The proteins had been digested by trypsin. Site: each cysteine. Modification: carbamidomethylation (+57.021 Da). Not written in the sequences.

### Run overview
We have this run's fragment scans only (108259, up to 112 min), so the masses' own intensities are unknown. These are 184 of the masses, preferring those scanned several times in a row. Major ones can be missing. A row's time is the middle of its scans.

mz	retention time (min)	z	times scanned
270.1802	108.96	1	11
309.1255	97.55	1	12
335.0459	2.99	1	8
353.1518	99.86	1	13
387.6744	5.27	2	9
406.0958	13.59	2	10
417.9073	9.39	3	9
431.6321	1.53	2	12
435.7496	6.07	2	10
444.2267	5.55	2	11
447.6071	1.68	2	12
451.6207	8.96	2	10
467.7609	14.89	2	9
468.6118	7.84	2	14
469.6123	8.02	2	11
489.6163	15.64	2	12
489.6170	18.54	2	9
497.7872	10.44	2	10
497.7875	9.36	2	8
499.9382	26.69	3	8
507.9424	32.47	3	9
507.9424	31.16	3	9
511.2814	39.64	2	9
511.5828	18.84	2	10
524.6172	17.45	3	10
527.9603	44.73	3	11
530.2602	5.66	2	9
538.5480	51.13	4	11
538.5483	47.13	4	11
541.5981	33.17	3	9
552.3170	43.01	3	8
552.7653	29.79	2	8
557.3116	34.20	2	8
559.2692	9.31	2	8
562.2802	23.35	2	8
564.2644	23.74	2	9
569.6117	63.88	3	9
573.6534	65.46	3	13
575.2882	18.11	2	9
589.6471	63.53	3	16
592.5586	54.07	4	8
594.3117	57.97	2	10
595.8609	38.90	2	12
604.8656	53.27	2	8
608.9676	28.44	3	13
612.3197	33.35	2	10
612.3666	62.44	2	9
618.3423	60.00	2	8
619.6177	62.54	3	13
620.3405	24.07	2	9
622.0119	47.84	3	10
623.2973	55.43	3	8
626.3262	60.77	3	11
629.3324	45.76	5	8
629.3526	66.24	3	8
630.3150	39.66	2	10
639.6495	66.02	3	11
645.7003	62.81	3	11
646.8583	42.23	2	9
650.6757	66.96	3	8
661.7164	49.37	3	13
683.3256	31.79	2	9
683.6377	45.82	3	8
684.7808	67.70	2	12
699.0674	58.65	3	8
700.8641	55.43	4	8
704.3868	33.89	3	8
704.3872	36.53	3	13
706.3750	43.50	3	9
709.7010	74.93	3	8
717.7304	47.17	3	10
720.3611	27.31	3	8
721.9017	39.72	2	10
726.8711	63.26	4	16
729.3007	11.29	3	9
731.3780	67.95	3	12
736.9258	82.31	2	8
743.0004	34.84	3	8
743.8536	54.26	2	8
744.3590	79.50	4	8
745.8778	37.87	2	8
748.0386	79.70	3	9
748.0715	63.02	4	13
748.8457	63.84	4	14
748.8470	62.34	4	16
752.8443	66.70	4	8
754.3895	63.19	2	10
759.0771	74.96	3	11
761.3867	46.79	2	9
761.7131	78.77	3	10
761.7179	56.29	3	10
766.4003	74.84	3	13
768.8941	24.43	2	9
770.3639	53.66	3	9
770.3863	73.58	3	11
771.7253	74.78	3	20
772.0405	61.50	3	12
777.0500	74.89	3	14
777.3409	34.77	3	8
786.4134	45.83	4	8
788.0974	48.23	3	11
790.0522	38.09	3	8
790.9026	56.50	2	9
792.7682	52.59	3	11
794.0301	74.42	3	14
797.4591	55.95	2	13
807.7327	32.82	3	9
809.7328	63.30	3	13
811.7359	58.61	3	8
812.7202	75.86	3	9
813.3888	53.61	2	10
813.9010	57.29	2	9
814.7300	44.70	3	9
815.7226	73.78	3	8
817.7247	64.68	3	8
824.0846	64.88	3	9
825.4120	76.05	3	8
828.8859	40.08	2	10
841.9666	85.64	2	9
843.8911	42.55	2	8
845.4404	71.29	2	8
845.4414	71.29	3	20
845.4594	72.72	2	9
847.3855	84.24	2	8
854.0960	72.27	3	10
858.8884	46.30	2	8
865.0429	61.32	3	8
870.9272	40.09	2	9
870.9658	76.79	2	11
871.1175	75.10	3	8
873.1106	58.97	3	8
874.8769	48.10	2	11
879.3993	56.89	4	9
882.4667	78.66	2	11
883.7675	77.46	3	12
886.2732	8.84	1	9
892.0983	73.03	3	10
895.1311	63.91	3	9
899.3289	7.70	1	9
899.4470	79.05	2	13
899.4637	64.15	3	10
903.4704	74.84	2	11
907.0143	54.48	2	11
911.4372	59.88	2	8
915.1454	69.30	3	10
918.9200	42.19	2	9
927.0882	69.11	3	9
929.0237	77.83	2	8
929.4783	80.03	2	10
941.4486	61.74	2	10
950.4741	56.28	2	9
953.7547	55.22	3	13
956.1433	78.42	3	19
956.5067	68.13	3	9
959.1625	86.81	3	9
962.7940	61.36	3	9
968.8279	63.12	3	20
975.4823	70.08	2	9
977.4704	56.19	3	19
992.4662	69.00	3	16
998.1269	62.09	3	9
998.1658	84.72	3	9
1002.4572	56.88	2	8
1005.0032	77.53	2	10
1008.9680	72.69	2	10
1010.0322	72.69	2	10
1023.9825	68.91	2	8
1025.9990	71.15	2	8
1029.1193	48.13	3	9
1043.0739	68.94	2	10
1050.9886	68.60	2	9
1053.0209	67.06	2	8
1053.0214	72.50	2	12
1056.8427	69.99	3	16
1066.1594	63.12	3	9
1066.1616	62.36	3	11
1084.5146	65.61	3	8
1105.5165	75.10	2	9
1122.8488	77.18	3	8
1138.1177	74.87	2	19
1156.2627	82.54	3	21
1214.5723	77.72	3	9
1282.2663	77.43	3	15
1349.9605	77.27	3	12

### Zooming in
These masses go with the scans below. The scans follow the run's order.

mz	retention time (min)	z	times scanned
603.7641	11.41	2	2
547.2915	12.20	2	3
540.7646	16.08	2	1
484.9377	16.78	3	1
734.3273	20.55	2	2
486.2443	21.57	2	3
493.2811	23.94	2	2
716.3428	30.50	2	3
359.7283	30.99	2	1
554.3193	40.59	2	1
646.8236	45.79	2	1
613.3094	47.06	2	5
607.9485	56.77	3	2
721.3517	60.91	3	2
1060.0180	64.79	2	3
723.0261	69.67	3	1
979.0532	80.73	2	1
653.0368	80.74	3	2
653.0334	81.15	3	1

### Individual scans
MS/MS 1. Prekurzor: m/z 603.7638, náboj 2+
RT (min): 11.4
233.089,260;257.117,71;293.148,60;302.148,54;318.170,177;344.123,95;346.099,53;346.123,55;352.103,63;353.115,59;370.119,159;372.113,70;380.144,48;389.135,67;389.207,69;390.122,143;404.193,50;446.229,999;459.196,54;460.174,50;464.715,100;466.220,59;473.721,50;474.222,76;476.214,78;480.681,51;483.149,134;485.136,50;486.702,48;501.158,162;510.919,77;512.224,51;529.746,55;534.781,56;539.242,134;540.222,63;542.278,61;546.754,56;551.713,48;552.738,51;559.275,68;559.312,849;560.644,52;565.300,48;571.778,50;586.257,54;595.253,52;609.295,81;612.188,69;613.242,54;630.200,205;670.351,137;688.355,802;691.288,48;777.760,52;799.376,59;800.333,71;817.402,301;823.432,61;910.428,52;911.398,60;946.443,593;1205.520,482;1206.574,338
Candidate: EMEEELGAGNK
Match confidence: 99%
Fragment matches:
233.089,260 [a2+];257.117,71 [?];293.148,60 [?];302.148,54 [?];318.170,177 [y3+];344.123,95 [?];346.099,53 [?];346.123,55 [?];352.103,63 [?];353.115,59 [?];370.119,159 [?];372.113,70 [b3-H2O+];380.144,48 [?];389.135,67 [?];389.207,69 [y4+];390.122,143 [b3+];404.193,50 [?];446.229,999 [y5+];459.196,54 [?];460.174,50 [?];464.715,100 [y9-H2O++];466.220,59 [?];473.721,50 [y9++];474.222,76 [?];476.214,78 [?];480.681,51 [?];483.149,134 [?];485.136,50 [?];486.702,48 [?];501.158,162 [b4-H2O+];510.919,77 [?];512.224,51 [?];529.746,55 [?];534.781,56 [?];539.242,134 [y10++];540.222,63 [?];542.278,61 [y6-NH3+];546.754,56 [?];551.713,48 [?];552.738,51 [?];559.275,68 [?];559.312,849 [y6+];560.644,52 [?];565.300,48 [?];571.778,50 [?];586.257,54 [?];595.253,52 [parent-NH3++];609.295,81 [?];612.188,69 [?];613.242,54 [?];630.200,205 [b5-H2O+];670.351,137 [y7-H2O+];688.355,802 [y7+];691.288,48 [?];777.760,52 [?];799.376,59 [y8-H2O+];800.333,71 [?];817.402,301 [y8+];823.432,61 [?];910.428,52 [?];911.398,60 [?];946.443,593 [y9+];1205.520,482 [?];1206.574,338 [?]

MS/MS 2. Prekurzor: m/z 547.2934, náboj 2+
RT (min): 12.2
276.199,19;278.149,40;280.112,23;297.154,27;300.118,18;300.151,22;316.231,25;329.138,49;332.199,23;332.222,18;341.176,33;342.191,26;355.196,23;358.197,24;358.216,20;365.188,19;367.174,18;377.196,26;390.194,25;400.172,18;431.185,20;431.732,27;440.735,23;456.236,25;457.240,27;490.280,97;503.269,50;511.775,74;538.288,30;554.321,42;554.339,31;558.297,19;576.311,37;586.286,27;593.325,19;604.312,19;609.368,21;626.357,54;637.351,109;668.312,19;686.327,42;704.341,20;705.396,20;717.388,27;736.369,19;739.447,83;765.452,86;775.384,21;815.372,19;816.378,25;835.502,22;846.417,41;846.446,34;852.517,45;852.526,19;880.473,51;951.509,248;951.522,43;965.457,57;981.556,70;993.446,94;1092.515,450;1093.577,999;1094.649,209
Candidate: AAADKFLETK
Match confidence: 99%
Fragment matches:
276.199,19 [?];278.149,40 [?];280.112,23 [?];297.154,27 [?];300.118,18 [?];300.151,22 [?];316.231,25 [?];329.138,49 [b4+];332.199,23 [?];332.222,18 [?];341.176,33 [?];342.191,26 [?];355.196,23 [?];358.197,24 [?];358.216,20 [?];365.188,19 [?];367.174,18 [?];377.196,26 [y3+];390.194,25 [?];400.172,18 [?];431.185,20 [?];431.732,27 [y7-H2O++];440.735,23 [y7++];456.236,25 [?];457.240,27 [b5+];490.280,97 [y4+];503.269,50 [y9-NH3++];511.775,74 [y9++];538.288,30 [parent-H2O++];554.321,42 [?];554.339,31 [?];558.297,19 [?];576.311,37 [a6+];586.286,27 [b6-H2O+];593.325,19 [?];604.312,19 [b6+];609.368,21 [?];626.357,54 [?];637.351,109 [y5+];668.312,19 [?];686.327,42 [?];704.341,20 [?];705.396,20 [?];717.388,27 [b7+];736.369,19 [?];739.447,83 [?];765.452,86 [y6+];775.384,21 [?];815.372,19 [?];816.378,25 [?];835.502,22 [?];846.417,41 [?];846.446,34 [b8+];852.517,45 [?];852.526,19 [?];880.473,51 [y7+];951.509,248 [y8+];951.522,43 [?];965.457,57 [?];981.556,70 [?];993.446,94 [?];1092.515,450 [?];1093.577,999 [parent+];1094.649,209 [?]

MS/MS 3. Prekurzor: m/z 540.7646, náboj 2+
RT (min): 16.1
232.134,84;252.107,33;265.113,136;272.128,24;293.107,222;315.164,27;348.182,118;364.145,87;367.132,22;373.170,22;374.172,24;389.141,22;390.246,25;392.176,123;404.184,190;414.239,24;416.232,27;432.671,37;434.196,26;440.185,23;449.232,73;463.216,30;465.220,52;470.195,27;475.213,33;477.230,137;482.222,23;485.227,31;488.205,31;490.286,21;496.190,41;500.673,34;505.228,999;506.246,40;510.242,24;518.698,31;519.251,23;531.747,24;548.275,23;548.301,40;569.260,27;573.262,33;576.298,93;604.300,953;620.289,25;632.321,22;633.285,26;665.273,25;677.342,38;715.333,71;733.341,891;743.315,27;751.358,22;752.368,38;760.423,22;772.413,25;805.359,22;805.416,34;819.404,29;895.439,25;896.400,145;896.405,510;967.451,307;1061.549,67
Candidate: LAYEVTGDGR
Match confidence: 99%
Fragment matches:
232.134,84 [y2+];252.107,33 [?];265.113,136 [?];272.128,24 [?];293.107,222 [?];315.164,27 [?];348.182,118 [?];364.145,87 [internal-AYE];367.132,22 [?];373.170,22 [internal-VTGD];374.172,24 [?];389.141,22 [?];390.246,25 [?];392.176,123 [internal-YEV];404.184,190 [y4+];414.239,24 [?];416.232,27 [?];432.671,37 [?];434.196,26 [?];440.185,23 [?];449.232,73 [a4+];463.216,30 [internal-AYEV];465.220,52 [?];470.195,27 [?];475.213,33 [y9-H2O++];477.230,137 [b4+];482.222,23 [?];485.227,31 [?];488.205,31 [y5-NH3+];490.286,21 [?];496.190,41 [?];500.673,34 [?];505.228,999 [y5+];506.246,40 [?];510.242,24 [?];518.698,31 [?];519.251,23 [?];531.747,24 [?];548.275,23 [?];548.301,40 [a5+];569.260,27 [?];573.262,33 [?];576.298,93 [b5+];604.300,953 [y6+];620.289,25 [?];632.321,22 [?];633.285,26 [?];665.273,25 [?];677.342,38 [b6+];715.333,71 [y7-H2O+];733.341,891 [y7+];743.315,27 [?];751.358,22 [?];752.368,38 [?];760.423,22 [?];772.413,25 [?];805.359,22 [?];805.416,34 [?];819.404,29 [?];895.439,25 [?];896.400,145 [?];896.405,510 [y8+];967.451,307 [y9+];1061.549,67 [?]

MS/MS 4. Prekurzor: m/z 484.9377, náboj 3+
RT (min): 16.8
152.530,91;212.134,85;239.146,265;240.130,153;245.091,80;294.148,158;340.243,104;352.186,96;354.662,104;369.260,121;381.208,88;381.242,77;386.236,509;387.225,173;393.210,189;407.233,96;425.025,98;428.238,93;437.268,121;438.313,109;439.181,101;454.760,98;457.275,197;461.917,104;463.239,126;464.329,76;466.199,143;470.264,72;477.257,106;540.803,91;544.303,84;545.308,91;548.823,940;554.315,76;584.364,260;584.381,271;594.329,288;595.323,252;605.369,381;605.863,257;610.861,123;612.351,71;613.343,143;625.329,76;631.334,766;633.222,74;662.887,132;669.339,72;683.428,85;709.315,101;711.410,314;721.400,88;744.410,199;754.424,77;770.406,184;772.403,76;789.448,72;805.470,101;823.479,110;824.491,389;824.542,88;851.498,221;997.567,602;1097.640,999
Candidate: ENIVRPISSAPAAK
Match confidence: 99%
Fragment matches:
152.530,91 [?];212.134,85 [?];239.146,265 [?];240.130,153 [internal-APA];245.091,80 [?];294.148,158 [?];340.243,104 [?];352.186,96 [?];354.662,104 [?];369.260,121 [internal-IVR];381.208,88 [?];381.242,77 [?];386.236,509 [y4+];387.225,173 [?];393.210,189 [?];407.233,96 [?];425.025,98 [?];428.238,93 [?];437.268,121 [?];438.313,109 [?];439.181,101 [?];454.760,98 [?];457.275,197 [y5+];461.917,104 [?];463.239,126 [?];464.329,76 [?];466.199,143 [?];470.264,72 [?];477.257,106 [?];540.803,91 [?];544.303,84 [y6+];545.308,91 [?];548.823,940 [y11++];554.315,76 [?];584.364,260 [?];584.381,271 [?];594.329,288 [b5-H2O+];595.323,252 [b5-NH3+];605.369,381 [y12++];605.863,257 [?];610.861,123 [?];612.351,71 [b5+];613.343,143 [?];625.329,76 [?];631.334,766 [y7+];633.222,74 [?];662.887,132 [?];669.339,72 [?];683.428,85 [?];709.315,101 [?];711.410,314 [?];721.400,88 [?];744.410,199 [y8+];754.424,77 [?];770.406,184 [?];772.403,76 [?];789.448,72 [?];805.470,101 [?];823.479,110 [?];824.491,389 [?];824.542,88 [?];851.498,221 [?];997.567,602 [y10+];1097.640,999 [?]

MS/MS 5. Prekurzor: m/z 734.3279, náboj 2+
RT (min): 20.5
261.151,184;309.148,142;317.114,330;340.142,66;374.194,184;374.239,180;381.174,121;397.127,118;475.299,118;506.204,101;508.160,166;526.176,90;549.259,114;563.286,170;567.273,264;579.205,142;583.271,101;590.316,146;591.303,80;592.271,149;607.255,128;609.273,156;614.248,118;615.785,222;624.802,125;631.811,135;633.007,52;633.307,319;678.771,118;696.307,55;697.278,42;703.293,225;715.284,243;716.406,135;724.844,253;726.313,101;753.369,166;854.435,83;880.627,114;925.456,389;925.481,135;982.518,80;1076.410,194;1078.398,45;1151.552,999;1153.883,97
Candidate: SDNPEATYDTLNK
Match confidence: 99%
Fragment matches:
261.151,184 [y2+];309.148,142 [?];317.114,330 [b3+];340.142,66 [?];374.194,184 [?];374.239,180 [y3+];381.174,121 [?];397.127,118 [?];475.299,118 [?];506.204,101 [?];508.160,166 [?];526.176,90 [b5-NH3+];549.259,114 [?];563.286,170 [?];567.273,264 [y10-H2O++];579.205,142 [?];583.271,101 [?];590.316,146 [y5+];591.303,80 [?];592.271,149 [?];607.255,128 [?];609.273,156 [?];614.248,118 [b6+];615.785,222 [?];624.802,125 [y11-NH3++];631.811,135 [?];633.007,52 [?];633.307,319 [y11++];678.771,118 [?];696.307,55 [?];697.278,42 [b7-H2O+];703.293,225 [?];715.284,243 [b7+];716.406,135 [?];724.844,253 [?];726.313,101 [?];753.369,166 [y6+];854.435,83 [y7+];880.627,114 [?];925.456,389 [y8+];925.481,135 [?];982.518,80 [?];1076.410,194 [b10-H2O+];1078.398,45 [?];1151.552,999 [y10+];1153.883,97 [?]

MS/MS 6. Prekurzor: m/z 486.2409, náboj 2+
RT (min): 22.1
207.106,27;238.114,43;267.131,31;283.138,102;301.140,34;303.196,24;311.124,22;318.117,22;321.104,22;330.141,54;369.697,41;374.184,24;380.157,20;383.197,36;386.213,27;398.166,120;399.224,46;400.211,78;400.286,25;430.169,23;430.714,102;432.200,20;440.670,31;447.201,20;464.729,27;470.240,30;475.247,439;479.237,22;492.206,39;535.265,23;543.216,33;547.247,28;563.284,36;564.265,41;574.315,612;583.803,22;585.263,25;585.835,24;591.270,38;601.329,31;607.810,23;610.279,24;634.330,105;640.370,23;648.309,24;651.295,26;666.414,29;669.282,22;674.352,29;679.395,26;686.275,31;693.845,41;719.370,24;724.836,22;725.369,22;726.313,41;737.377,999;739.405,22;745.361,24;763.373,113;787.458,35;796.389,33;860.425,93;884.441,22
Candidate: SFYVGDGVK
Match confidence: 99%
Fragment matches:
207.106,27 [?];238.114,43 [?];267.131,31 [?];283.138,102 [?];301.140,34 [?];303.196,24 [y3+];311.124,22 [?];318.117,22 [?];321.104,22 [?];330.141,54 [?];369.697,41 [?];374.184,24 [?];380.157,20 [b3-H2O+];383.197,36 [?];386.213,27 [?];398.166,120 [b3+];399.224,46 [?];400.211,78 [y4-H2O+];400.286,25 [?];430.169,23 [?];430.714,102 [?];432.200,20 [?];440.670,31 [?];447.201,20 [?];464.729,27 [?];470.240,30 [?];475.247,439 [y5+];479.237,22 [?];492.206,39 [?];535.265,23 [?];543.216,33 [?];547.247,28 [?];563.284,36 [?];564.265,41 [?];574.315,612 [y6+];583.803,22 [?];585.263,25 [?];585.835,24 [?];591.270,38 [?];601.329,31 [?];607.810,23 [?];610.279,24 [?];634.330,105 [?];640.370,23 [?];648.309,24 [?];651.295,26 [?];666.414,29 [?];669.282,22 [b6+];674.352,29 [?];679.395,26 [?];686.275,31 [?];693.845,41 [?];719.370,24 [y7-H2O+];724.836,22 [?];725.369,22 [?];726.313,41 [?];737.377,999 [y7+];739.405,22 [?];745.361,24 [?];763.373,113 [?];787.458,35 [?];796.389,33 [?];860.425,93 [?];884.441,22 [y8+]

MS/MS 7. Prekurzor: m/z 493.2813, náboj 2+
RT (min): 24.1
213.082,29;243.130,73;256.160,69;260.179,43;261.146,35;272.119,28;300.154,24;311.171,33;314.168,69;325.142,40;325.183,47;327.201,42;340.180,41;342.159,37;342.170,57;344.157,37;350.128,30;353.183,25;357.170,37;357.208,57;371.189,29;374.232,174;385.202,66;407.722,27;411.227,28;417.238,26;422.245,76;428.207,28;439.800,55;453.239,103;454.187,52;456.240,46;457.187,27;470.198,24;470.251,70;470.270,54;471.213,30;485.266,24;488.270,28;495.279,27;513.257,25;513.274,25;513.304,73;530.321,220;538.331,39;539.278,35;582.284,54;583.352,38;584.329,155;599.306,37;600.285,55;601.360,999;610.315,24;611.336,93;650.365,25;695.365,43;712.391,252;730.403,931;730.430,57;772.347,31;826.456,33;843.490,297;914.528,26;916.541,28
Candidate: AALEAGVNKL
Match confidence: 99%
Fragment matches:
213.082,29 [?];243.130,73 [internal-LE];256.160,69 [b3+];260.179,43 [?];261.146,35 [?];272.119,28 [?];300.154,24 [?];311.171,33 [?];314.168,69 [internal-ALE];325.142,40 [?];325.183,47 [?];327.201,42 [?];340.180,41 [?];342.159,37 [?];342.170,57 [?];344.157,37 [?];350.128,30 [?];353.183,25 [?];357.170,37 [internal-EAGV];357.208,57 [y3-NH3+];371.189,29 [internal-LEAG];374.232,174 [y3+];385.202,66 [b4+];407.722,27 [?];411.227,28 [?];417.238,26 [?];422.245,76 [y8++];428.207,28 [?];439.800,55 [?];453.239,103 [?];454.187,52 [?];456.240,46 [b5+];457.187,27 [?];470.198,24 [?];470.251,70 [?];470.270,54 [?];471.213,30 [?];485.266,24 [a6+];488.270,28 [?];495.279,27 [?];513.257,25 [?];513.274,25 [b6+];513.304,73 [y5-NH3+];530.321,220 [y5+];538.331,39 [?];539.278,35 [?];582.284,54 [?];583.352,38 [?];584.329,155 [y6-NH3+];599.306,37 [?];600.285,55 [?];601.360,999 [y6+];610.315,24 [?];611.336,93 [?];650.365,25 [?];695.365,43 [?];712.391,252 [y7-H2O+];730.403,931 [y7+];730.430,57 [?];772.347,31 [?];826.456,33 [y8-NH3+];843.490,297 [y8+];914.528,26 [y9+];916.541,28 [?]

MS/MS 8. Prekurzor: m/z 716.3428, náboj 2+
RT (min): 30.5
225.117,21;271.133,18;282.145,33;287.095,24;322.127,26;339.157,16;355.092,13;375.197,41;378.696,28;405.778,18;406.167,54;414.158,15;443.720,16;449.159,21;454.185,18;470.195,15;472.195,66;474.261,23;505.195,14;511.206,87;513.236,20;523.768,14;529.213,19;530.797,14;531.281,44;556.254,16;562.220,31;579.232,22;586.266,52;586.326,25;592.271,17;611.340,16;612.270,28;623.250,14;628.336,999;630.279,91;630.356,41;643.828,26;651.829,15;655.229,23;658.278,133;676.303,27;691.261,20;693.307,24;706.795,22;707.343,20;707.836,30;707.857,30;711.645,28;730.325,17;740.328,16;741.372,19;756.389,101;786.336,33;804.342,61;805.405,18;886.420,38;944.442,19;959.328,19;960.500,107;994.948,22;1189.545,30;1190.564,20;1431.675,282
Candidate: ELGGDGFQPGVEAR
Match confidence: 99%
Fragment matches:
225.117,21 [b2-H2O+];271.133,18 [?];282.145,33 [b3-H2O+];287.095,24 [internal-GGDG];322.127,26 [?];339.157,16 [b4-H2O+];355.092,13 [?];375.197,41 [y3+];378.696,28 [y7++];405.778,18 [?];406.167,54 [?];414.158,15 [?];443.720,16 [y8-NH3++];449.159,21 [?];454.185,18 [b5-H2O+];470.195,15 [?];472.195,66 [b5+];474.261,23 [y4+];505.195,14 [?];511.206,87 [b6-H2O+];513.236,20 [?];523.768,14 [?];529.213,19 [b6+];530.797,14 [?];531.281,44 [y5+];556.254,16 [?];562.220,31 [?];579.232,22 [?];586.266,52 [y12-H2O++];586.326,25 [?];592.271,17 [?];611.340,16 [?];612.270,28 [?];623.250,14 [?];628.336,999 [y6+];630.279,91 [?];630.356,41 [?];643.828,26 [?];651.829,15 [y13++];655.229,23 [?];658.278,133 [b7-H2O+];676.303,27 [b7+];691.261,20 [?];693.307,24 [?];706.795,22 [?];707.343,20 [parent-H2O++];707.836,30 [parent-NH3++];707.857,30 [?];711.645,28 [?];730.325,17 [?];740.328,16 [?];741.372,19 [?];756.389,101 [y7+];786.336,33 [b8-H2O+];804.342,61 [b8+];805.405,18 [?];886.420,38 [y8-NH3+];944.442,19 [?];959.328,19 [?];960.500,107 [y9+];994.948,22 [?];1189.545,30 [y12+];1190.564,20 [?];1431.675,282 [parent+]

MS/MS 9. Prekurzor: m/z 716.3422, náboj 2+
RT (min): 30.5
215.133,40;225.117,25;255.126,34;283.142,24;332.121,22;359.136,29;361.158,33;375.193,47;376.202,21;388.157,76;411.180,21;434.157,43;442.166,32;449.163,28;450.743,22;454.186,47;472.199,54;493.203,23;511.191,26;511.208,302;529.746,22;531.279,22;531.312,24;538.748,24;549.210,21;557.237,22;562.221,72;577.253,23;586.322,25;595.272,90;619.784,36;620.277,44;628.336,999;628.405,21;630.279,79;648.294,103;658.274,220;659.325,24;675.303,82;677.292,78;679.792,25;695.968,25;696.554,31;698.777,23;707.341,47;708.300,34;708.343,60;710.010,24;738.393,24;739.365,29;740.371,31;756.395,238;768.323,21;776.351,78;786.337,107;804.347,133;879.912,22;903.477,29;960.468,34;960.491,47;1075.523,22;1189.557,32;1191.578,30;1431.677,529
The same precursor as scan 8 and at about the same time. Shared peaks include scan 8's b5+, b8+, y3+, y5+, y6+, y7+, y9+ and y12+.
Candidate: ELGGDGFQPGVEAR
Match confidence: 99%
Fragment matches:
215.133,40 [a2+];225.117,25 [?];255.126,34 [?];283.142,24 [?];332.121,22 [?];359.136,29 [?];361.158,33 [?];375.193,47 [y3+];376.202,21 [?];388.157,76 [?];411.180,21 [?];434.157,43 [?];442.166,32 [?];449.163,28 [?];450.743,22 [?];454.186,47 [b5-H2O+];472.199,54 [b5+];493.203,23 [?];511.191,26 [?];511.208,302 [b6-H2O+];529.746,22 [y10-NH3++];531.279,22 [y5+];531.312,24 [?];538.748,24 [?];549.210,21 [?];557.237,22 [?];562.221,72 [?];577.253,23 [?];586.322,25 [?];595.272,90 [y12++];619.784,36 [?];620.277,44 [?];628.336,999 [y6+];628.405,21 [?];630.279,79 [?];648.294,103 [?];658.274,220 [b7-H2O+];659.325,24 [?];675.303,82 [?];677.292,78 [?];679.792,25 [?];695.968,25 [?];696.554,31 [?];698.777,23 [?];707.341,47 [parent-H2O++];708.300,34 [?];708.343,60 [?];710.010,24 [?];738.393,24 [y7-H2O+];739.365,29 [y7-NH3+];740.371,31 [?];756.395,238 [y7+];768.323,21 [?];776.351,78 [a8+];786.337,107 [b8-H2O+];804.347,133 [b8+];879.912,22 [?];903.477,29 [y8+];960.468,34 [?];960.491,47 [y9+];1075.523,22 [y10+];1189.557,32 [y12+];1191.578,30 [?];1431.677,529 [parent+]

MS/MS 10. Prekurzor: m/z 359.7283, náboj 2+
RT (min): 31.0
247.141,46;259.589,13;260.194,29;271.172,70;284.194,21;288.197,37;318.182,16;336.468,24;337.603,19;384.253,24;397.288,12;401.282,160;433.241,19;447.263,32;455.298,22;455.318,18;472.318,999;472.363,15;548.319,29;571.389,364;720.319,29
Candidate: FAVIGVL
Match confidence: 30%
Close rivals: other (70%)
Fragment matches:
247.141,46 [?];259.589,13 [?];260.194,29 [?];271.172,70 [?];284.194,21 [?];288.197,37 [y3+];318.182,16 [b3+];336.468,24 [?];337.603,19 [?];384.253,24 [?];397.288,12 [?];401.282,160 [y4+];433.241,19 [?];447.263,32 [?];455.298,22 [?];455.318,18 [?];472.318,999 [?];472.363,15 [?];548.319,29 [?];571.389,364 [y6+];720.319,29 [?]

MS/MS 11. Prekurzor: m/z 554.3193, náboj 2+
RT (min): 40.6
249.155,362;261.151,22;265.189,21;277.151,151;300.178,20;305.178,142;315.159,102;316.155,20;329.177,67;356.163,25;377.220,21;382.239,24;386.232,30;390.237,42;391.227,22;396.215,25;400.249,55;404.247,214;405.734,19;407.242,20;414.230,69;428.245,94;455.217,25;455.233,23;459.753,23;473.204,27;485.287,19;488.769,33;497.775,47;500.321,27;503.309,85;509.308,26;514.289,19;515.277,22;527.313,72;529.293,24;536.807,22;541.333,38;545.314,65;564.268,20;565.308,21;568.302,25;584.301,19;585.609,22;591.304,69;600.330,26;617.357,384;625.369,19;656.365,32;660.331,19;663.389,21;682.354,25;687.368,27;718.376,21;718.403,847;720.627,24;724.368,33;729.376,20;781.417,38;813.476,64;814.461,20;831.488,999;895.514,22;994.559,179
Candidate: LYLTNVVTGK
Match confidence: 99%
Fragment matches:
249.155,362 [a2+];261.151,22 [?];265.189,21 [?];277.151,151 [b2+];300.178,20 [y6-H2O++];305.178,142 [y3+];315.159,102 [?];316.155,20 [?];329.177,67 [internal-LTN];356.163,25 [?];377.220,21 [?];382.239,24 [?];386.232,30 [y4-H2O+];390.237,42 [b3+];391.227,22 [?];396.215,25 [?];400.249,55 [?];404.247,214 [y4+];405.734,19 [?];407.242,20 [y8-H2O++];414.230,69 [internal-TNVV];428.245,94 [internal-LTNV];455.217,25 [?];455.233,23 [?];459.753,23 [?];473.204,27 [?];485.287,19 [?];488.769,33 [y9-H2O++];497.775,47 [y9++];500.321,27 [?];503.309,85 [y5+];509.308,26 [?];514.289,19 [?];515.277,22 [?];527.313,72 [?];529.293,24 [?];536.807,22 [?];541.333,38 [?];545.314,65 [parent-H2O++];564.268,20 [?];565.308,21 [?];568.302,25 [?];584.301,19 [?];585.609,22 [?];591.304,69 [?];600.330,26 [y6-NH3+];617.357,384 [y6+];625.369,19 [?];656.365,32 [?];660.331,19 [?];663.389,21 [?];682.354,25 [?];687.368,27 [b6-NH3+];718.376,21 [?];718.403,847 [y7+];720.627,24 [?];724.368,33 [?];729.376,20 [?];781.417,38 [?];813.476,64 [y8-H2O+];814.461,20 [y8-NH3+];831.488,999 [y8+];895.514,22 [?];994.559,179 [y9+]

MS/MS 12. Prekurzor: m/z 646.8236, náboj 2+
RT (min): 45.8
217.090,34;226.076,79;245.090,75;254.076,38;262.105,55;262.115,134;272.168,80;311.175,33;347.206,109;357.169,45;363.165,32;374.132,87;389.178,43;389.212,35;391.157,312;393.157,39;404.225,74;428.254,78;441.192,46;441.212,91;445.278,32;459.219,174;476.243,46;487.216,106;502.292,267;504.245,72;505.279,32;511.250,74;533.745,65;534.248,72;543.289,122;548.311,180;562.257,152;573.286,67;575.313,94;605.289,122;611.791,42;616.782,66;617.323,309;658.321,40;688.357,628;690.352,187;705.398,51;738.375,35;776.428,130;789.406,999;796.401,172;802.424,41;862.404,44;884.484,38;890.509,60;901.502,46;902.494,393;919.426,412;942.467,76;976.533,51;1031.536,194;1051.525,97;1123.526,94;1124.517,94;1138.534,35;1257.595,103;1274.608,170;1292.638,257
Candidate: EFNLTAIEEAR
Match confidence: 55%
Close rivals: other (45%)
Fragment matches:
217.090,34 [?];226.076,79 [?];245.090,75 [?];254.076,38 [?];262.105,55 [?];262.115,134 [?];272.168,80 [?];311.175,33 [?];347.206,109 [?];357.169,45 [?];363.165,32 [a3+];374.132,87 [b3-NH3+];389.178,43 [?];389.212,35 [?];391.157,312 [b3+];393.157,39 [?];404.225,74 [?];428.254,78 [?];441.192,46 [?];441.212,91 [?];445.278,32 [?];459.219,174 [?];476.243,46 [?];487.216,106 [b4-NH3+];502.292,267 [?];504.245,72 [b4+];505.279,32 [?];511.250,74 [?];533.745,65 [?];534.248,72 [?];543.289,122 [?];548.311,180 [?];562.257,152 [?];573.286,67 [y10-H2O++];575.313,94 [?];605.289,122 [b5+];611.791,42 [?];616.782,66 [?];617.323,309 [y5+];658.321,40 [b6-H2O+];688.357,628 [y6+];690.352,187 [?];705.398,51 [?];738.375,35 [?];776.428,130 [?];789.406,999 [b7+];796.401,172 [?];802.424,41 [?];862.404,44 [?];884.484,38 [y8-H2O+];890.509,60 [?];901.502,46 [?];902.494,393 [y8+];919.426,412 [?];942.467,76 [?];976.533,51 [?];1031.536,194 [?];1051.525,97 [?];1123.526,94 [?];1124.517,94 [?];1138.534,35 [?];1257.595,103 [?];1274.608,170 [?];1292.638,257 [parent+]
Likely also present: AVGFGGDFDGVPR, charge 2, m/z 647.31; its peaks: y2+ = 272.168; y5+ = 543.289; y6+ = 690.352; y8+ = 862.404; y9+ = 919.426

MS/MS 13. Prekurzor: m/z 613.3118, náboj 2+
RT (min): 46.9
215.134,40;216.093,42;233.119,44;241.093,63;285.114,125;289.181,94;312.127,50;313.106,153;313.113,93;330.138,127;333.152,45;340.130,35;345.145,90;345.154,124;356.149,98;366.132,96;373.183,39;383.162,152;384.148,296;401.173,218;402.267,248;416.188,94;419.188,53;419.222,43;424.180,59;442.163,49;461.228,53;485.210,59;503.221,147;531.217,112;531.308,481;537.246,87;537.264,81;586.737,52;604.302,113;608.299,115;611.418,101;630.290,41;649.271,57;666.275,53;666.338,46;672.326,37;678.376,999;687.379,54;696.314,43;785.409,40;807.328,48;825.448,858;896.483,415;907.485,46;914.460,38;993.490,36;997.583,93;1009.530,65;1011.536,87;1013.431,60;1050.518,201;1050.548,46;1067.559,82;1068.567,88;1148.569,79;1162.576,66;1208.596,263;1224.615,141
Candidate: SAGNAFFEIAAK
Match confidence: 99%
Fragment matches:
215.134,40 [?];216.093,42 [b3+];233.119,44 [?];241.093,63 [?];285.114,125 [?];289.181,94 [y3+];312.127,50 [b4-H2O+];313.106,153 [?];313.113,93 [b4-NH3+];330.138,127 [b4+];333.152,45 [internal-NAF];340.130,35 [?];345.145,90 [?];345.154,124 [?];356.149,98 [?];366.132,96 [?];373.183,39 [?];383.162,152 [b5-H2O+];384.148,296 [b5-NH3+];401.173,218 [b5+];402.267,248 [y4+];416.188,94 [?];419.188,53 [?];419.222,43 [?];424.180,59 [internal-FFE];442.163,49 [?];461.228,53 [?];485.210,59 [?];503.221,147 [?];531.217,112 [b6-NH3+];531.308,481 [y5+];537.246,87 [?];537.264,81 [internal-FFEI];586.737,52 [?];604.302,113 [parent-H2O++];608.299,115 [?];611.418,101 [?];630.290,41 [?];649.271,57 [?];666.275,53 [?];666.338,46 [?];672.326,37 [?];678.376,999 [y6+];687.379,54 [?];696.314,43 [?];785.409,40 [?];807.328,48 [b8-NH3+];825.448,858 [y7+];896.483,415 [y8+];907.485,46 [?];914.460,38 [?];993.490,36 [y9-NH3+];997.583,93 [?];1009.530,65 [?];1011.536,87 [?];1013.431,60 [?];1050.518,201 [y10-NH3+];1050.548,46 [?];1067.559,82 [y10+];1068.567,88 [y10+ isotope];1148.569,79 [?];1162.576,66 [?];1208.596,263 [?];1224.615,141 [?]

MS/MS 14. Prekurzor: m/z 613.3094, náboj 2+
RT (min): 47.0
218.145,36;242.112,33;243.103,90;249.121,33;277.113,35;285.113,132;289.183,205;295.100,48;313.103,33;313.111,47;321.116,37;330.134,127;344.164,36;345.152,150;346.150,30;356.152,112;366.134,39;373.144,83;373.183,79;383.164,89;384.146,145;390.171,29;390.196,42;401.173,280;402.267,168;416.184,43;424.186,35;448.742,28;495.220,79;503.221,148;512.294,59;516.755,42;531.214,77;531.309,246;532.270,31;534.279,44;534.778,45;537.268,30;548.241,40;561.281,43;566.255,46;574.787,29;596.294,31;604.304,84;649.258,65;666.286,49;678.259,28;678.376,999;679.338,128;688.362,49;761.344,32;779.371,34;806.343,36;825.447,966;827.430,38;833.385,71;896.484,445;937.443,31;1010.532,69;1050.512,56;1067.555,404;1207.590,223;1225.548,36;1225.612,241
Same precursor as scan 13 and at about the same time. The peaks in common include that scan's b5+, y3+, y4+, y5+, y6+, y7+, y8+ and y10+.
Candidate: SAGNAFFEIAAK
Match confidence: 99%
Fragment matches:
218.145,36 [y2+];242.112,33 [?];243.103,90 [?];249.121,33 [internal-FE-CO];277.113,35 [internal-FE];285.113,132 [?];289.183,205 [y3+];295.100,48 [?];313.103,33 [?];313.111,47 [b4-NH3+];321.116,37 [?];330.134,127 [b4+];344.164,36 [?];345.152,150 [?];346.150,30 [?];356.152,112 [?];366.134,39 [?];373.144,83 [?];373.183,79 [a5+];383.164,89 [b5-H2O+];384.146,145 [b5-NH3+];390.171,29 [internal-GNAF];390.196,42 [internal-FEI];401.173,280 [b5+];402.267,168 [y4+];416.184,43 [?];424.186,35 [internal-FFE];448.742,28 [y8++];495.220,79 [internal-AFFE];503.221,148 [?];512.294,59 [?];516.755,42 [?];531.214,77 [b6-NH3+];531.309,246 [y5+];532.270,31 [?];534.279,44 [y10++];534.778,45 [y10++ isotope];537.268,30 [internal-FFEI];548.241,40 [b6+];561.281,43 [y11-NH3++];566.255,46 [?];574.787,29 [?];596.294,31 [?];604.304,84 [parent-H2O++];649.258,65 [?];666.286,49 [?];678.259,28 [?];678.376,999 [y6+];679.338,128 [?];688.362,49 [?];761.344,32 [?];779.371,34 [?];806.343,36 [b8-H2O+];825.447,966 [y7+];827.430,38 [?];833.385,71 [?];896.484,445 [y8+];937.443,31 [b9+];1010.532,69 [y9+];1050.512,56 [y10-NH3+];1067.555,404 [y10+];1207.590,223 [?];1225.548,36 [?];1225.612,241 [parent+]

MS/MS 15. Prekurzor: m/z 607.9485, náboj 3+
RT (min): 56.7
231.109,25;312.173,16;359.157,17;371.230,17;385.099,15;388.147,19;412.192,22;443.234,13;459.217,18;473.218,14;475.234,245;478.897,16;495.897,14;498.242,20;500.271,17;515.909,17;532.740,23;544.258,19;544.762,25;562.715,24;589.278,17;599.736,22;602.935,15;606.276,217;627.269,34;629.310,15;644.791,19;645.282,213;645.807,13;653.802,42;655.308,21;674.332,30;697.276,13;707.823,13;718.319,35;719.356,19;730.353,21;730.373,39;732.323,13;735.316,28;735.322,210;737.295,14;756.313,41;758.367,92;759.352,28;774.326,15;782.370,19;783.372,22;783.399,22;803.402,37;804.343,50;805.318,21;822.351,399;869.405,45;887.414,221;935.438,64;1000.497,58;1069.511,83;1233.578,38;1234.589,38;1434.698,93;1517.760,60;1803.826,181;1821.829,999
Candidate: [Gln->pyro-Glu]-QFEKELELSEMYHR
Match confidence: 99%
Fragment matches:
231.109,25 [a2+];312.173,16 [y2+];359.157,17 [y5-H2O++];371.230,17 [?];385.099,15 [?];388.147,19 [b3+];412.192,22 [?];443.234,13 [?];459.217,18 [y7-H2O++];473.218,14 [?];475.234,245 [y3+];478.897,16 [?];495.897,14 [?];498.242,20 [b4-H2O+];500.271,17 [internal-EKEL];515.909,17 [?];532.740,23 [y8++];544.258,19 [b9++];544.762,25 [b9++ isotope];562.715,24 [?];589.278,17 [y9++];599.736,22 [?];602.935,15 [?];606.276,217 [y4+];627.269,34 [b5-H2O+];629.310,15 [?];644.791,19 [y10-H2O++];645.282,213 [b5+];645.807,13 [?];653.802,42 [y10++];655.308,21 [?];674.332,30 [?];697.276,13 [?];707.823,13 [?];718.319,35 [?];719.356,19 [?];730.353,21 [?];730.373,39 [a6+];732.323,13 [?];735.316,28 [?];735.322,210 [y5+];737.295,14 [?];756.313,41 [?];758.367,92 [b6+];759.352,28 [?];774.326,15 [?];782.370,19 [y12++];783.372,22 [?];783.399,22 [?];803.402,37 [?];804.343,50 [y6-H2O+];805.318,21 [y6-NH3+];822.351,399 [y6+];869.405,45 [b7-H2O+];887.414,221 [b7+];935.438,64 [y7+];1000.497,58 [b8+];1069.511,83 [b9-H2O+];1233.578,38 [?];1234.589,38 [?];1434.698,93 [y11+];1517.760,60 [?];1803.826,181 [?];1821.829,999 [parent+]

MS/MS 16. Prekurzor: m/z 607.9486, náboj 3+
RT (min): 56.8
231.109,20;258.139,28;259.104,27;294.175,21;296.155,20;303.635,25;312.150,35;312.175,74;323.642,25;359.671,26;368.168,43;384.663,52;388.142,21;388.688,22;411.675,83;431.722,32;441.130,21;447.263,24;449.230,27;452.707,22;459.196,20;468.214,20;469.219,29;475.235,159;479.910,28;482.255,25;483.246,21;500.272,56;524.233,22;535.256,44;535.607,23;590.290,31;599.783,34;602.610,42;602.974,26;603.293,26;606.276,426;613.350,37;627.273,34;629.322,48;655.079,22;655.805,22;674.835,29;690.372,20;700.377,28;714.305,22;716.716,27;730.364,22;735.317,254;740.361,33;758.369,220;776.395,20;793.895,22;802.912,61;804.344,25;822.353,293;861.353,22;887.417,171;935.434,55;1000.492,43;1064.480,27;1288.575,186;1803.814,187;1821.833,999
Same precursor as scan 15 and at about the same time. Shared peaks include that scan's b7+, b8+, y2+, y3+, y4+, y5+, y6+ and y7+.
Candidate: [Gln->pyro-Glu]-QFEKELELSEMYHR
Match confidence: 99%
Fragment matches:
231.109,20 [a2+];258.139,28 [?];259.104,27 [b2+];294.175,21 [?];296.155,20 [?];303.635,25 [?];312.150,35 [?];312.175,74 [y2+];323.642,25 [?];359.671,26 [?];368.168,43 [y5++];384.663,52 [?];388.142,21 [b3+];388.688,22 [?];411.675,83 [y6++];431.722,32 [?];441.130,21 [?];447.263,24 [?];449.230,27 [?];452.707,22 [?];459.196,20 [?];468.214,20 [y7++];469.219,29 [?];475.235,159 [y3+];479.910,28 [?];482.255,25 [?];483.246,21 [?];500.272,56 [internal-EKEL];524.233,22 [y8-NH3++];535.256,44 [b9-H2O++];535.607,23 [?];590.290,31 [?];599.783,34 [b10-H2O++];602.610,42 [?];602.974,26 [?];603.293,26 [?];606.276,426 [y4+];613.350,37 [?];627.273,34 [b5-H2O+];629.322,48 [?];655.079,22 [?];655.805,22 [?];674.835,29 [?];690.372,20 [?];700.377,28 [?];714.305,22 [?];716.716,27 [?];730.364,22 [?];735.317,254 [y5+];740.361,33 [b6-H2O+];758.369,220 [b6+];776.395,20 [?];793.895,22 [?];802.912,61 [?];804.344,25 [y6-H2O+];822.353,293 [y6+];861.353,22 [?];887.417,171 [b7+];935.434,55 [y7+];1000.492,43 [b8+];1064.480,27 [y8+];1288.575,186 [y10-H2O+];1803.814,187 [?];1821.833,999 [parent+]

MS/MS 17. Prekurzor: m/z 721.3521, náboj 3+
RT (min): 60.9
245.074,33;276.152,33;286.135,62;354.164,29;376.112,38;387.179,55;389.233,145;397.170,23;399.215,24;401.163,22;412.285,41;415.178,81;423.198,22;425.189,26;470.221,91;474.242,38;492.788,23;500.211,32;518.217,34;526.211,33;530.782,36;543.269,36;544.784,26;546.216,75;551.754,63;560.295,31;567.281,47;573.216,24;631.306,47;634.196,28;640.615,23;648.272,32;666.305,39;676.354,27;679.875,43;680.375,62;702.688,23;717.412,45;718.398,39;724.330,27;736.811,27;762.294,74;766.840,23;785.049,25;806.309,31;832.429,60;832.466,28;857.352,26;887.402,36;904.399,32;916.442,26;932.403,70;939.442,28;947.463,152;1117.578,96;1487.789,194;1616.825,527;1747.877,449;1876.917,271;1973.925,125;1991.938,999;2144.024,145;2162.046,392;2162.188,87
Candidate: GIDEMEEKLGLDDSQIIEK
Match confidence: 99%
Fragment matches:
245.074,33 [internal-DE];276.152,33 [y2+];286.135,62 [b3+];354.164,29 [?];376.112,38 [internal-DEM];387.179,55 [?];389.233,145 [y3+];397.170,23 [b4-H2O+];399.215,24 [?];401.163,22 [internal-GLDD];412.285,41 [?];415.178,81 [b4+];423.198,22 [?];425.189,26 [?];470.221,91 [?];474.242,38 [y8++];492.788,23 [?];500.211,32 [?];518.217,34 [?];526.211,33 [?];530.782,36 [y9++];543.269,36 [?];544.784,26 [?];546.216,75 [b5+];551.754,63 [b10++];560.295,31 [?];567.281,47 [?];573.216,24 [?];631.306,47 [?];634.196,28 [?];640.615,23 [?];648.272,32 [?];666.305,39 [?];676.354,27 [?];679.875,43 [y12++];680.375,62 [y12++ isotope];702.688,23 [?];717.412,45 [y6+];718.398,39 [?];724.330,27 [?];736.811,27 [?];762.294,74 [?];766.840,23 [b14++];785.049,25 [?];806.309,31 [?];832.429,60 [y7+];832.466,28 [?];857.352,26 [?];887.402,36 [b16++];904.399,32 [a8+];916.442,26 [?];932.403,70 [b8+];939.442,28 [?];947.463,152 [y8+];1117.578,96 [y10+];1487.789,194 [y13+];1616.825,527 [y14+];1747.877,449 [y15+];1876.917,271 [y16+];1973.925,125 [y17-H2O+];1991.938,999 [y17+];2144.024,145 [?];2162.046,392 [parent+];2162.188,87 [?]

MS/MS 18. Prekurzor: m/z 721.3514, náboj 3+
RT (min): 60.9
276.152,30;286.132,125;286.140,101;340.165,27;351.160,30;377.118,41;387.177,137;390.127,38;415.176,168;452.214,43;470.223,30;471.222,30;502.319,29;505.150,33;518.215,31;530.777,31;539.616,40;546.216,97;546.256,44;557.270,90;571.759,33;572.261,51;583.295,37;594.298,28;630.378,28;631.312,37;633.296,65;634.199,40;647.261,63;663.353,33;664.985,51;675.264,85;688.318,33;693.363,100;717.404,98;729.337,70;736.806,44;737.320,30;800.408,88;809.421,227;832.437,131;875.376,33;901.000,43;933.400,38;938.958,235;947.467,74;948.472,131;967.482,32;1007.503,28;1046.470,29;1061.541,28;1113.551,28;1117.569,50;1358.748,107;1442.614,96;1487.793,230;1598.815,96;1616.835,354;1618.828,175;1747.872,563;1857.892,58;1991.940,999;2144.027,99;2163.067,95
Same precursor as scan 17 and at about the same time. Shared peaks include that scan's y7+, y8+, y9++, y10+, y13+, y14+, y15+ and y17+.
Candidate: GIDEMEEKLGLDDSQIIEK
Match confidence: 99%
Fragment matches:
276.152,30 [y2+];286.132,125 [?];286.140,101 [b3+];340.165,27 [?];351.160,30 [?];377.118,41 [?];387.177,137 [?];390.127,38 [?];415.176,168 [b4+];452.214,43 [?];470.223,30 [?];471.222,30 [?];502.319,29 [y4+];505.150,33 [?];518.215,31 [?];530.777,31 [y9++];539.616,40 [?];546.216,97 [b5+];546.256,44 [?];557.270,90 [?];571.759,33 [?];572.261,51 [?];583.295,37 [?];594.298,28 [?];630.378,28 [y5+];631.312,37 [?];633.296,65 [?];634.199,40 [?];647.261,63 [?];663.353,33 [?];664.985,51 [?];675.264,85 [b6+];688.318,33 [?];693.363,100 [?];717.404,98 [y6+];729.337,70 [?];736.806,44 [?];737.320,30 [?];800.408,88 [y14-NH3++];809.421,227 [?];832.437,131 [y7+];875.376,33 [?];901.000,43 [?];933.400,38 [?];938.958,235 [y16++];947.467,74 [y8+];948.472,131 [?];967.482,32 [?];1007.503,28 [?];1046.470,29 [?];1061.541,28 [?];1113.551,28 [?];1117.569,50 [y10+];1358.748,107 [y12+];1442.614,96 [?];1487.793,230 [y13+];1598.815,96 [y14-H2O+];1616.835,354 [y14+];1618.828,175 [?];1747.872,563 [y15+];1857.892,58 [?];1991.940,999 [y17+];2144.027,99 [?];2163.067,95 [?]

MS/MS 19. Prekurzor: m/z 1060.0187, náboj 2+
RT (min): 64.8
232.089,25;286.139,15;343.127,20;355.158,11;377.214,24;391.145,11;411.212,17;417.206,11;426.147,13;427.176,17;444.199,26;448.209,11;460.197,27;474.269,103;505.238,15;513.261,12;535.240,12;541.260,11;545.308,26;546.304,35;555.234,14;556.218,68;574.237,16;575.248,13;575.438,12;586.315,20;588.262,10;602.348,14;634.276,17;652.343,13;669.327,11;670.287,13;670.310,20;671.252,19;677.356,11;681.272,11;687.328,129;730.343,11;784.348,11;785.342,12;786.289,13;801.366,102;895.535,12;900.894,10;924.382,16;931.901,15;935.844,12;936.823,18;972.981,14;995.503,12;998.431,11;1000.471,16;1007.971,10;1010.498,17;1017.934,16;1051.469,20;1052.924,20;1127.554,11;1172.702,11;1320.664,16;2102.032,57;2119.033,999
Candidate: SSGVENINPDLDYGIAPMVK
Match confidence: 90%
Fragment matches:
232.089,25 [b3+];286.139,15 [?];343.127,20 [?];355.158,11 [?];377.214,24 [y3+];391.145,11 [?];411.212,17 [?];417.206,11 [?];426.147,13 [?];427.176,17 [?];444.199,26 [?];448.209,11 [?];460.197,27 [b5+];474.269,103 [y4+];505.238,15 [?];513.261,12 [?];535.240,12 [?];541.260,11 [?];545.308,26 [y5+];546.304,35 [?];555.234,14 [?];556.218,68 [?];574.237,16 [b6+];575.248,13 [?];575.438,12 [?];586.315,20 [?];588.262,10 [?];602.348,14 [?];634.276,17 [?];652.343,13 [?];669.327,11 [b7-H2O+];670.287,13 [?];670.310,20 [b7-NH3+];671.252,19 [?];677.356,11 [?];681.272,11 [?];687.328,129 [b7+];730.343,11 [?];784.348,11 [b8-NH3+];785.342,12 [?];786.289,13 [?];801.366,102 [b8+];895.535,12 [?];900.894,10 [?];924.382,16 [?];931.901,15 [?];935.844,12 [?];936.823,18 [?];972.981,14 [y18++];995.503,12 [?];998.431,11 [?];1000.471,16 [?];1007.971,10 [y19-NH3++];1010.498,17 [?];1017.934,16 [?];1051.469,20 [?];1052.924,20 [?];1127.554,11 [?];1172.702,11 [?];1320.664,16 [?];2102.032,57 [?];2119.033,999 [?]

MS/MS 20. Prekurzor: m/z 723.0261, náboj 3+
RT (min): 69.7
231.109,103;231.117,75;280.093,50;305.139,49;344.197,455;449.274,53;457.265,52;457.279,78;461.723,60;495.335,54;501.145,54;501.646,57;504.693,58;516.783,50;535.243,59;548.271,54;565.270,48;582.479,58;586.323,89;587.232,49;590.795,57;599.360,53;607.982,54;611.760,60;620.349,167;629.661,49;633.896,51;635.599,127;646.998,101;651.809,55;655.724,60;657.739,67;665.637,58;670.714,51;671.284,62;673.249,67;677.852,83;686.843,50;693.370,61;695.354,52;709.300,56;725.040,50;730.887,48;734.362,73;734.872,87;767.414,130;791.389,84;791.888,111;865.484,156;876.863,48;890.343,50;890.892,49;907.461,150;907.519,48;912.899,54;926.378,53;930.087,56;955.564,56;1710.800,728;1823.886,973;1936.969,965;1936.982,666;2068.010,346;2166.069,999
Candidate: VMLIENDDENKVFNIAFR
Match confidence: 90%
Fragment matches:
231.109,103 [?];231.117,75 [b2+];280.093,50 [?];305.139,49 [?];344.197,455 [b3+];449.274,53 [?];457.265,52 [?];457.279,78 [b4+];461.723,60 [?];495.335,54 [?];501.145,54 [?];501.646,57 [?];504.693,58 [?];516.783,50 [?];535.243,59 [?];548.271,54 [?];565.270,48 [?];582.479,58 [?];586.323,89 [b5+];587.232,49 [?];590.795,57 [?];599.360,53 [?];607.982,54 [?];611.760,60 [?];620.349,167 [y5+];629.661,49 [?];633.896,51 [?];635.599,127 [?];646.998,101 [?];651.809,55 [?];655.724,60 [?];657.739,67 [?];665.637,58 [?];670.714,51 [?];671.284,62 [?];673.249,67 [?];677.852,83 [?];686.843,50 [?];693.370,61 [?];695.354,52 [?];709.300,56 [?];725.040,50 [?];730.887,48 [?];734.362,73 [y12++];734.872,87 [?];767.414,130 [y6+];791.389,84 [y13++];791.888,111 [y13++ isotope];865.484,156 [?];876.863,48 [?];890.343,50 [?];890.892,49 [?];907.461,150 [?];907.519,48 [?];912.899,54 [?];926.378,53 [?];930.087,56 [?];955.564,56 [?];1710.800,728 [y14+];1823.886,973 [y15+];1936.969,965 [?];1936.982,666 [y16+];2068.010,346 [y17+];2166.069,999 [?]

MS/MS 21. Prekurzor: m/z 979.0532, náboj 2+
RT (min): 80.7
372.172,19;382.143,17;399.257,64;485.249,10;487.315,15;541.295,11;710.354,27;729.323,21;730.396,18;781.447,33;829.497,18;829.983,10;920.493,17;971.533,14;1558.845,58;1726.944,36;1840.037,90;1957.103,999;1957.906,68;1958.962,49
Candidate: DALKPNLVQTLEHVPAIV
Match confidence: 90%
Fragment matches:
372.172,19 [?];382.143,17 [?];399.257,64 [y4+];485.249,10 [?];487.315,15 [?];541.295,11 [?];710.354,27 [?];729.323,21 [?];730.396,18 [b13++];781.447,33 [?];829.497,18 [y15++];829.983,10 [?];920.493,17 [?];971.533,14 [?];1558.845,58 [b14+];1726.944,36 [b16+];1840.037,90 [b17+];1957.103,999 [parent+];1957.906,68 [?];1958.962,49 [?]

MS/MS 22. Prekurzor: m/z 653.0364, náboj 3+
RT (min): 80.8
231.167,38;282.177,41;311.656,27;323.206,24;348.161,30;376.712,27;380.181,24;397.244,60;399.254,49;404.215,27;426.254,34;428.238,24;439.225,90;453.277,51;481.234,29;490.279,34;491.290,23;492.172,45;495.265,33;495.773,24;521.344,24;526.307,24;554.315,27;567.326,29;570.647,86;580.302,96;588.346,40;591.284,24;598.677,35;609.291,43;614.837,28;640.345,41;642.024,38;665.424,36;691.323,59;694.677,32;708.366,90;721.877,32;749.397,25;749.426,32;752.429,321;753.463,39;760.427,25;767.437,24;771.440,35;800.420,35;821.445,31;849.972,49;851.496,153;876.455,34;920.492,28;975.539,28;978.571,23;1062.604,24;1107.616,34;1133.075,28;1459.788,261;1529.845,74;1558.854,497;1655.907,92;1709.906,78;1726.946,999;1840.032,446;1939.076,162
The same neutral mass as scan 21, in a different charge state and at about the same time. Shared peaks include scan 21's b14+, b16+, b17+ and y4+.
Candidate: DALKPNLVQTLEHVPAIV
Match confidence: 98%
Fragment matches:
231.167,38 [y2+];282.177,41 [?];311.656,27 [?];323.206,24 [?];348.161,30 [?];376.712,27 [b7++];380.181,24 [?];397.244,60 [?];399.254,49 [y4+];404.215,27 [?];426.254,34 [b8++];428.238,24 [?];439.225,90 [?];453.277,51 [?];481.234,29 [?];490.279,34 [b9++];491.290,23 [?];492.172,45 [?];495.265,33 [?];495.773,24 [?];521.344,24 [?];526.307,24 [?];554.315,27 [?];567.326,29 [?];570.647,86 [?];580.302,96 [?];588.346,40 [b11-H2O++];591.284,24 [?];598.677,35 [?];609.291,43 [?];614.837,28 [?];640.345,41 [?];642.024,38 [?];665.424,36 [?];691.323,59 [?];694.677,32 [?];708.366,90 [?];721.877,32 [b13-NH3++];749.397,25 [?];749.426,32 [?];752.429,321 [b7+];753.463,39 [?];760.427,25 [?];767.437,24 [?];771.440,35 [?];800.420,35 [?];821.445,31 [?];849.972,49 [?];851.496,153 [b8+];876.455,34 [?];920.492,28 [?];975.539,28 [?];978.571,23 [y9+];1062.604,24 [b10-H2O+];1107.616,34 [?];1133.075,28 [?];1459.788,261 [b13+];1529.845,74 [y14+];1558.854,497 [b14+];1655.907,92 [b15+];1709.906,78 [b16-NH3+];1726.946,999 [b16+];1840.032,446 [b17+];1939.076,162 [?]

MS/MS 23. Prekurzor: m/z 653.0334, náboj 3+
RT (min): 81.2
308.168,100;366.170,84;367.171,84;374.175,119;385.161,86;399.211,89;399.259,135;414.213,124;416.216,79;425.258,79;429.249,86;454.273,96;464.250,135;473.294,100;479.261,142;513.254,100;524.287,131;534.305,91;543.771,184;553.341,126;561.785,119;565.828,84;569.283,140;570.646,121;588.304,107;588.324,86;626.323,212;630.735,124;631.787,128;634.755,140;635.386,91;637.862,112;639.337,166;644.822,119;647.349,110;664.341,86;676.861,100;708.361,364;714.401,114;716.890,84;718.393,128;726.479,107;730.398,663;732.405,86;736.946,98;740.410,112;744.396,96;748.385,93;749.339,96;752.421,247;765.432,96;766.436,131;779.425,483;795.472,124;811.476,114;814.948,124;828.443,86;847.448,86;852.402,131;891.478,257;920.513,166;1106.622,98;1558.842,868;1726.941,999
The same precursor as scan 22 and at about the same time. Shared peaks include that scan's b7+, b14+, b16+ and y4+.
Candidate: DALKPNLVQTLEHVPAIV
Match confidence: 99%
Fragment matches:
308.168,100 [?];366.170,84 [?];367.171,84 [?];374.175,119 [?];385.161,86 [?];399.211,89 [?];399.259,135 [y4+];414.213,124 [?];416.216,79 [?];425.258,79 [?];429.249,86 [?];454.273,96 [?];464.250,135 [?];473.294,100 [?];479.261,142 [internal-LEHV];513.254,100 [?];524.287,131 [?];534.305,91 [?];543.771,184 [?];553.341,126 [?];561.785,119 [?];565.828,84 [?];569.283,140 [?];570.646,121 [?];588.304,107 [?];588.324,86 [?];626.323,212 [?];630.735,124 [?];631.787,128 [?];634.755,140 [?];635.386,91 [y6+];637.862,112 [?];639.337,166 [b6+];644.822,119 [?];647.349,110 [parent-NH3+++];664.341,86 [?];676.861,100 [?];708.361,364 [?];714.401,114 [?];716.890,84 [?];718.393,128 [?];726.479,107 [?];730.398,663 [b13++];732.405,86 [?];736.946,98 [?];740.410,112 [?];744.396,96 [?];748.385,93 [?];749.339,96 [?];752.421,247 [b7+];765.432,96 [y14++];766.436,131 [?];779.425,483 [?];795.472,124 [?];811.476,114 [?];814.948,124 [?];828.443,86 [b15++];847.448,86 [?];852.402,131 [?];891.478,257 [?];920.513,166 [b17++];1106.622,98 [y10+];1558.842,868 [b14+];1726.941,999 [b16+]

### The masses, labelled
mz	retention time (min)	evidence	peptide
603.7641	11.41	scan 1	EMEEELGAGNK
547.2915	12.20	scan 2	AAADKFLETK
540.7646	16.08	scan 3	LAYEVTGDGR
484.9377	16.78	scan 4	ENIVRPISSAPAAK
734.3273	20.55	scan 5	SDNPEATYDTLNK
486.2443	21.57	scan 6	SFYVGDGVK
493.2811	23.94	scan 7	AALEAGVNKL
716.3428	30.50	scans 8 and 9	ELGGDGFQPGVEAR
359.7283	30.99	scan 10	FAVIGVL (only a guess)
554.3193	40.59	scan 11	LYLTNVVTGK
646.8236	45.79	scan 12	EFNLTAIEEAR (uncertain)
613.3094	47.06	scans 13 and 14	SAGNAFFEIAAK
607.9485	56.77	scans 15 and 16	[Gln->pyro-Glu]-QFEKELELSEMYHR
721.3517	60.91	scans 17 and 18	GIDEMEEKLGLDDSQIIEK
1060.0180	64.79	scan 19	SSGVENINPDLDYGIAPMVK
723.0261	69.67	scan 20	VMLIENDDENKVFNIAFR
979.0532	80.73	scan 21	DALKPNLVQTLEHVPAIV
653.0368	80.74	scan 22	DALKPNLVQTLEHVPAIV
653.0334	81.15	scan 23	DALKPNLVQTLEHVPAIV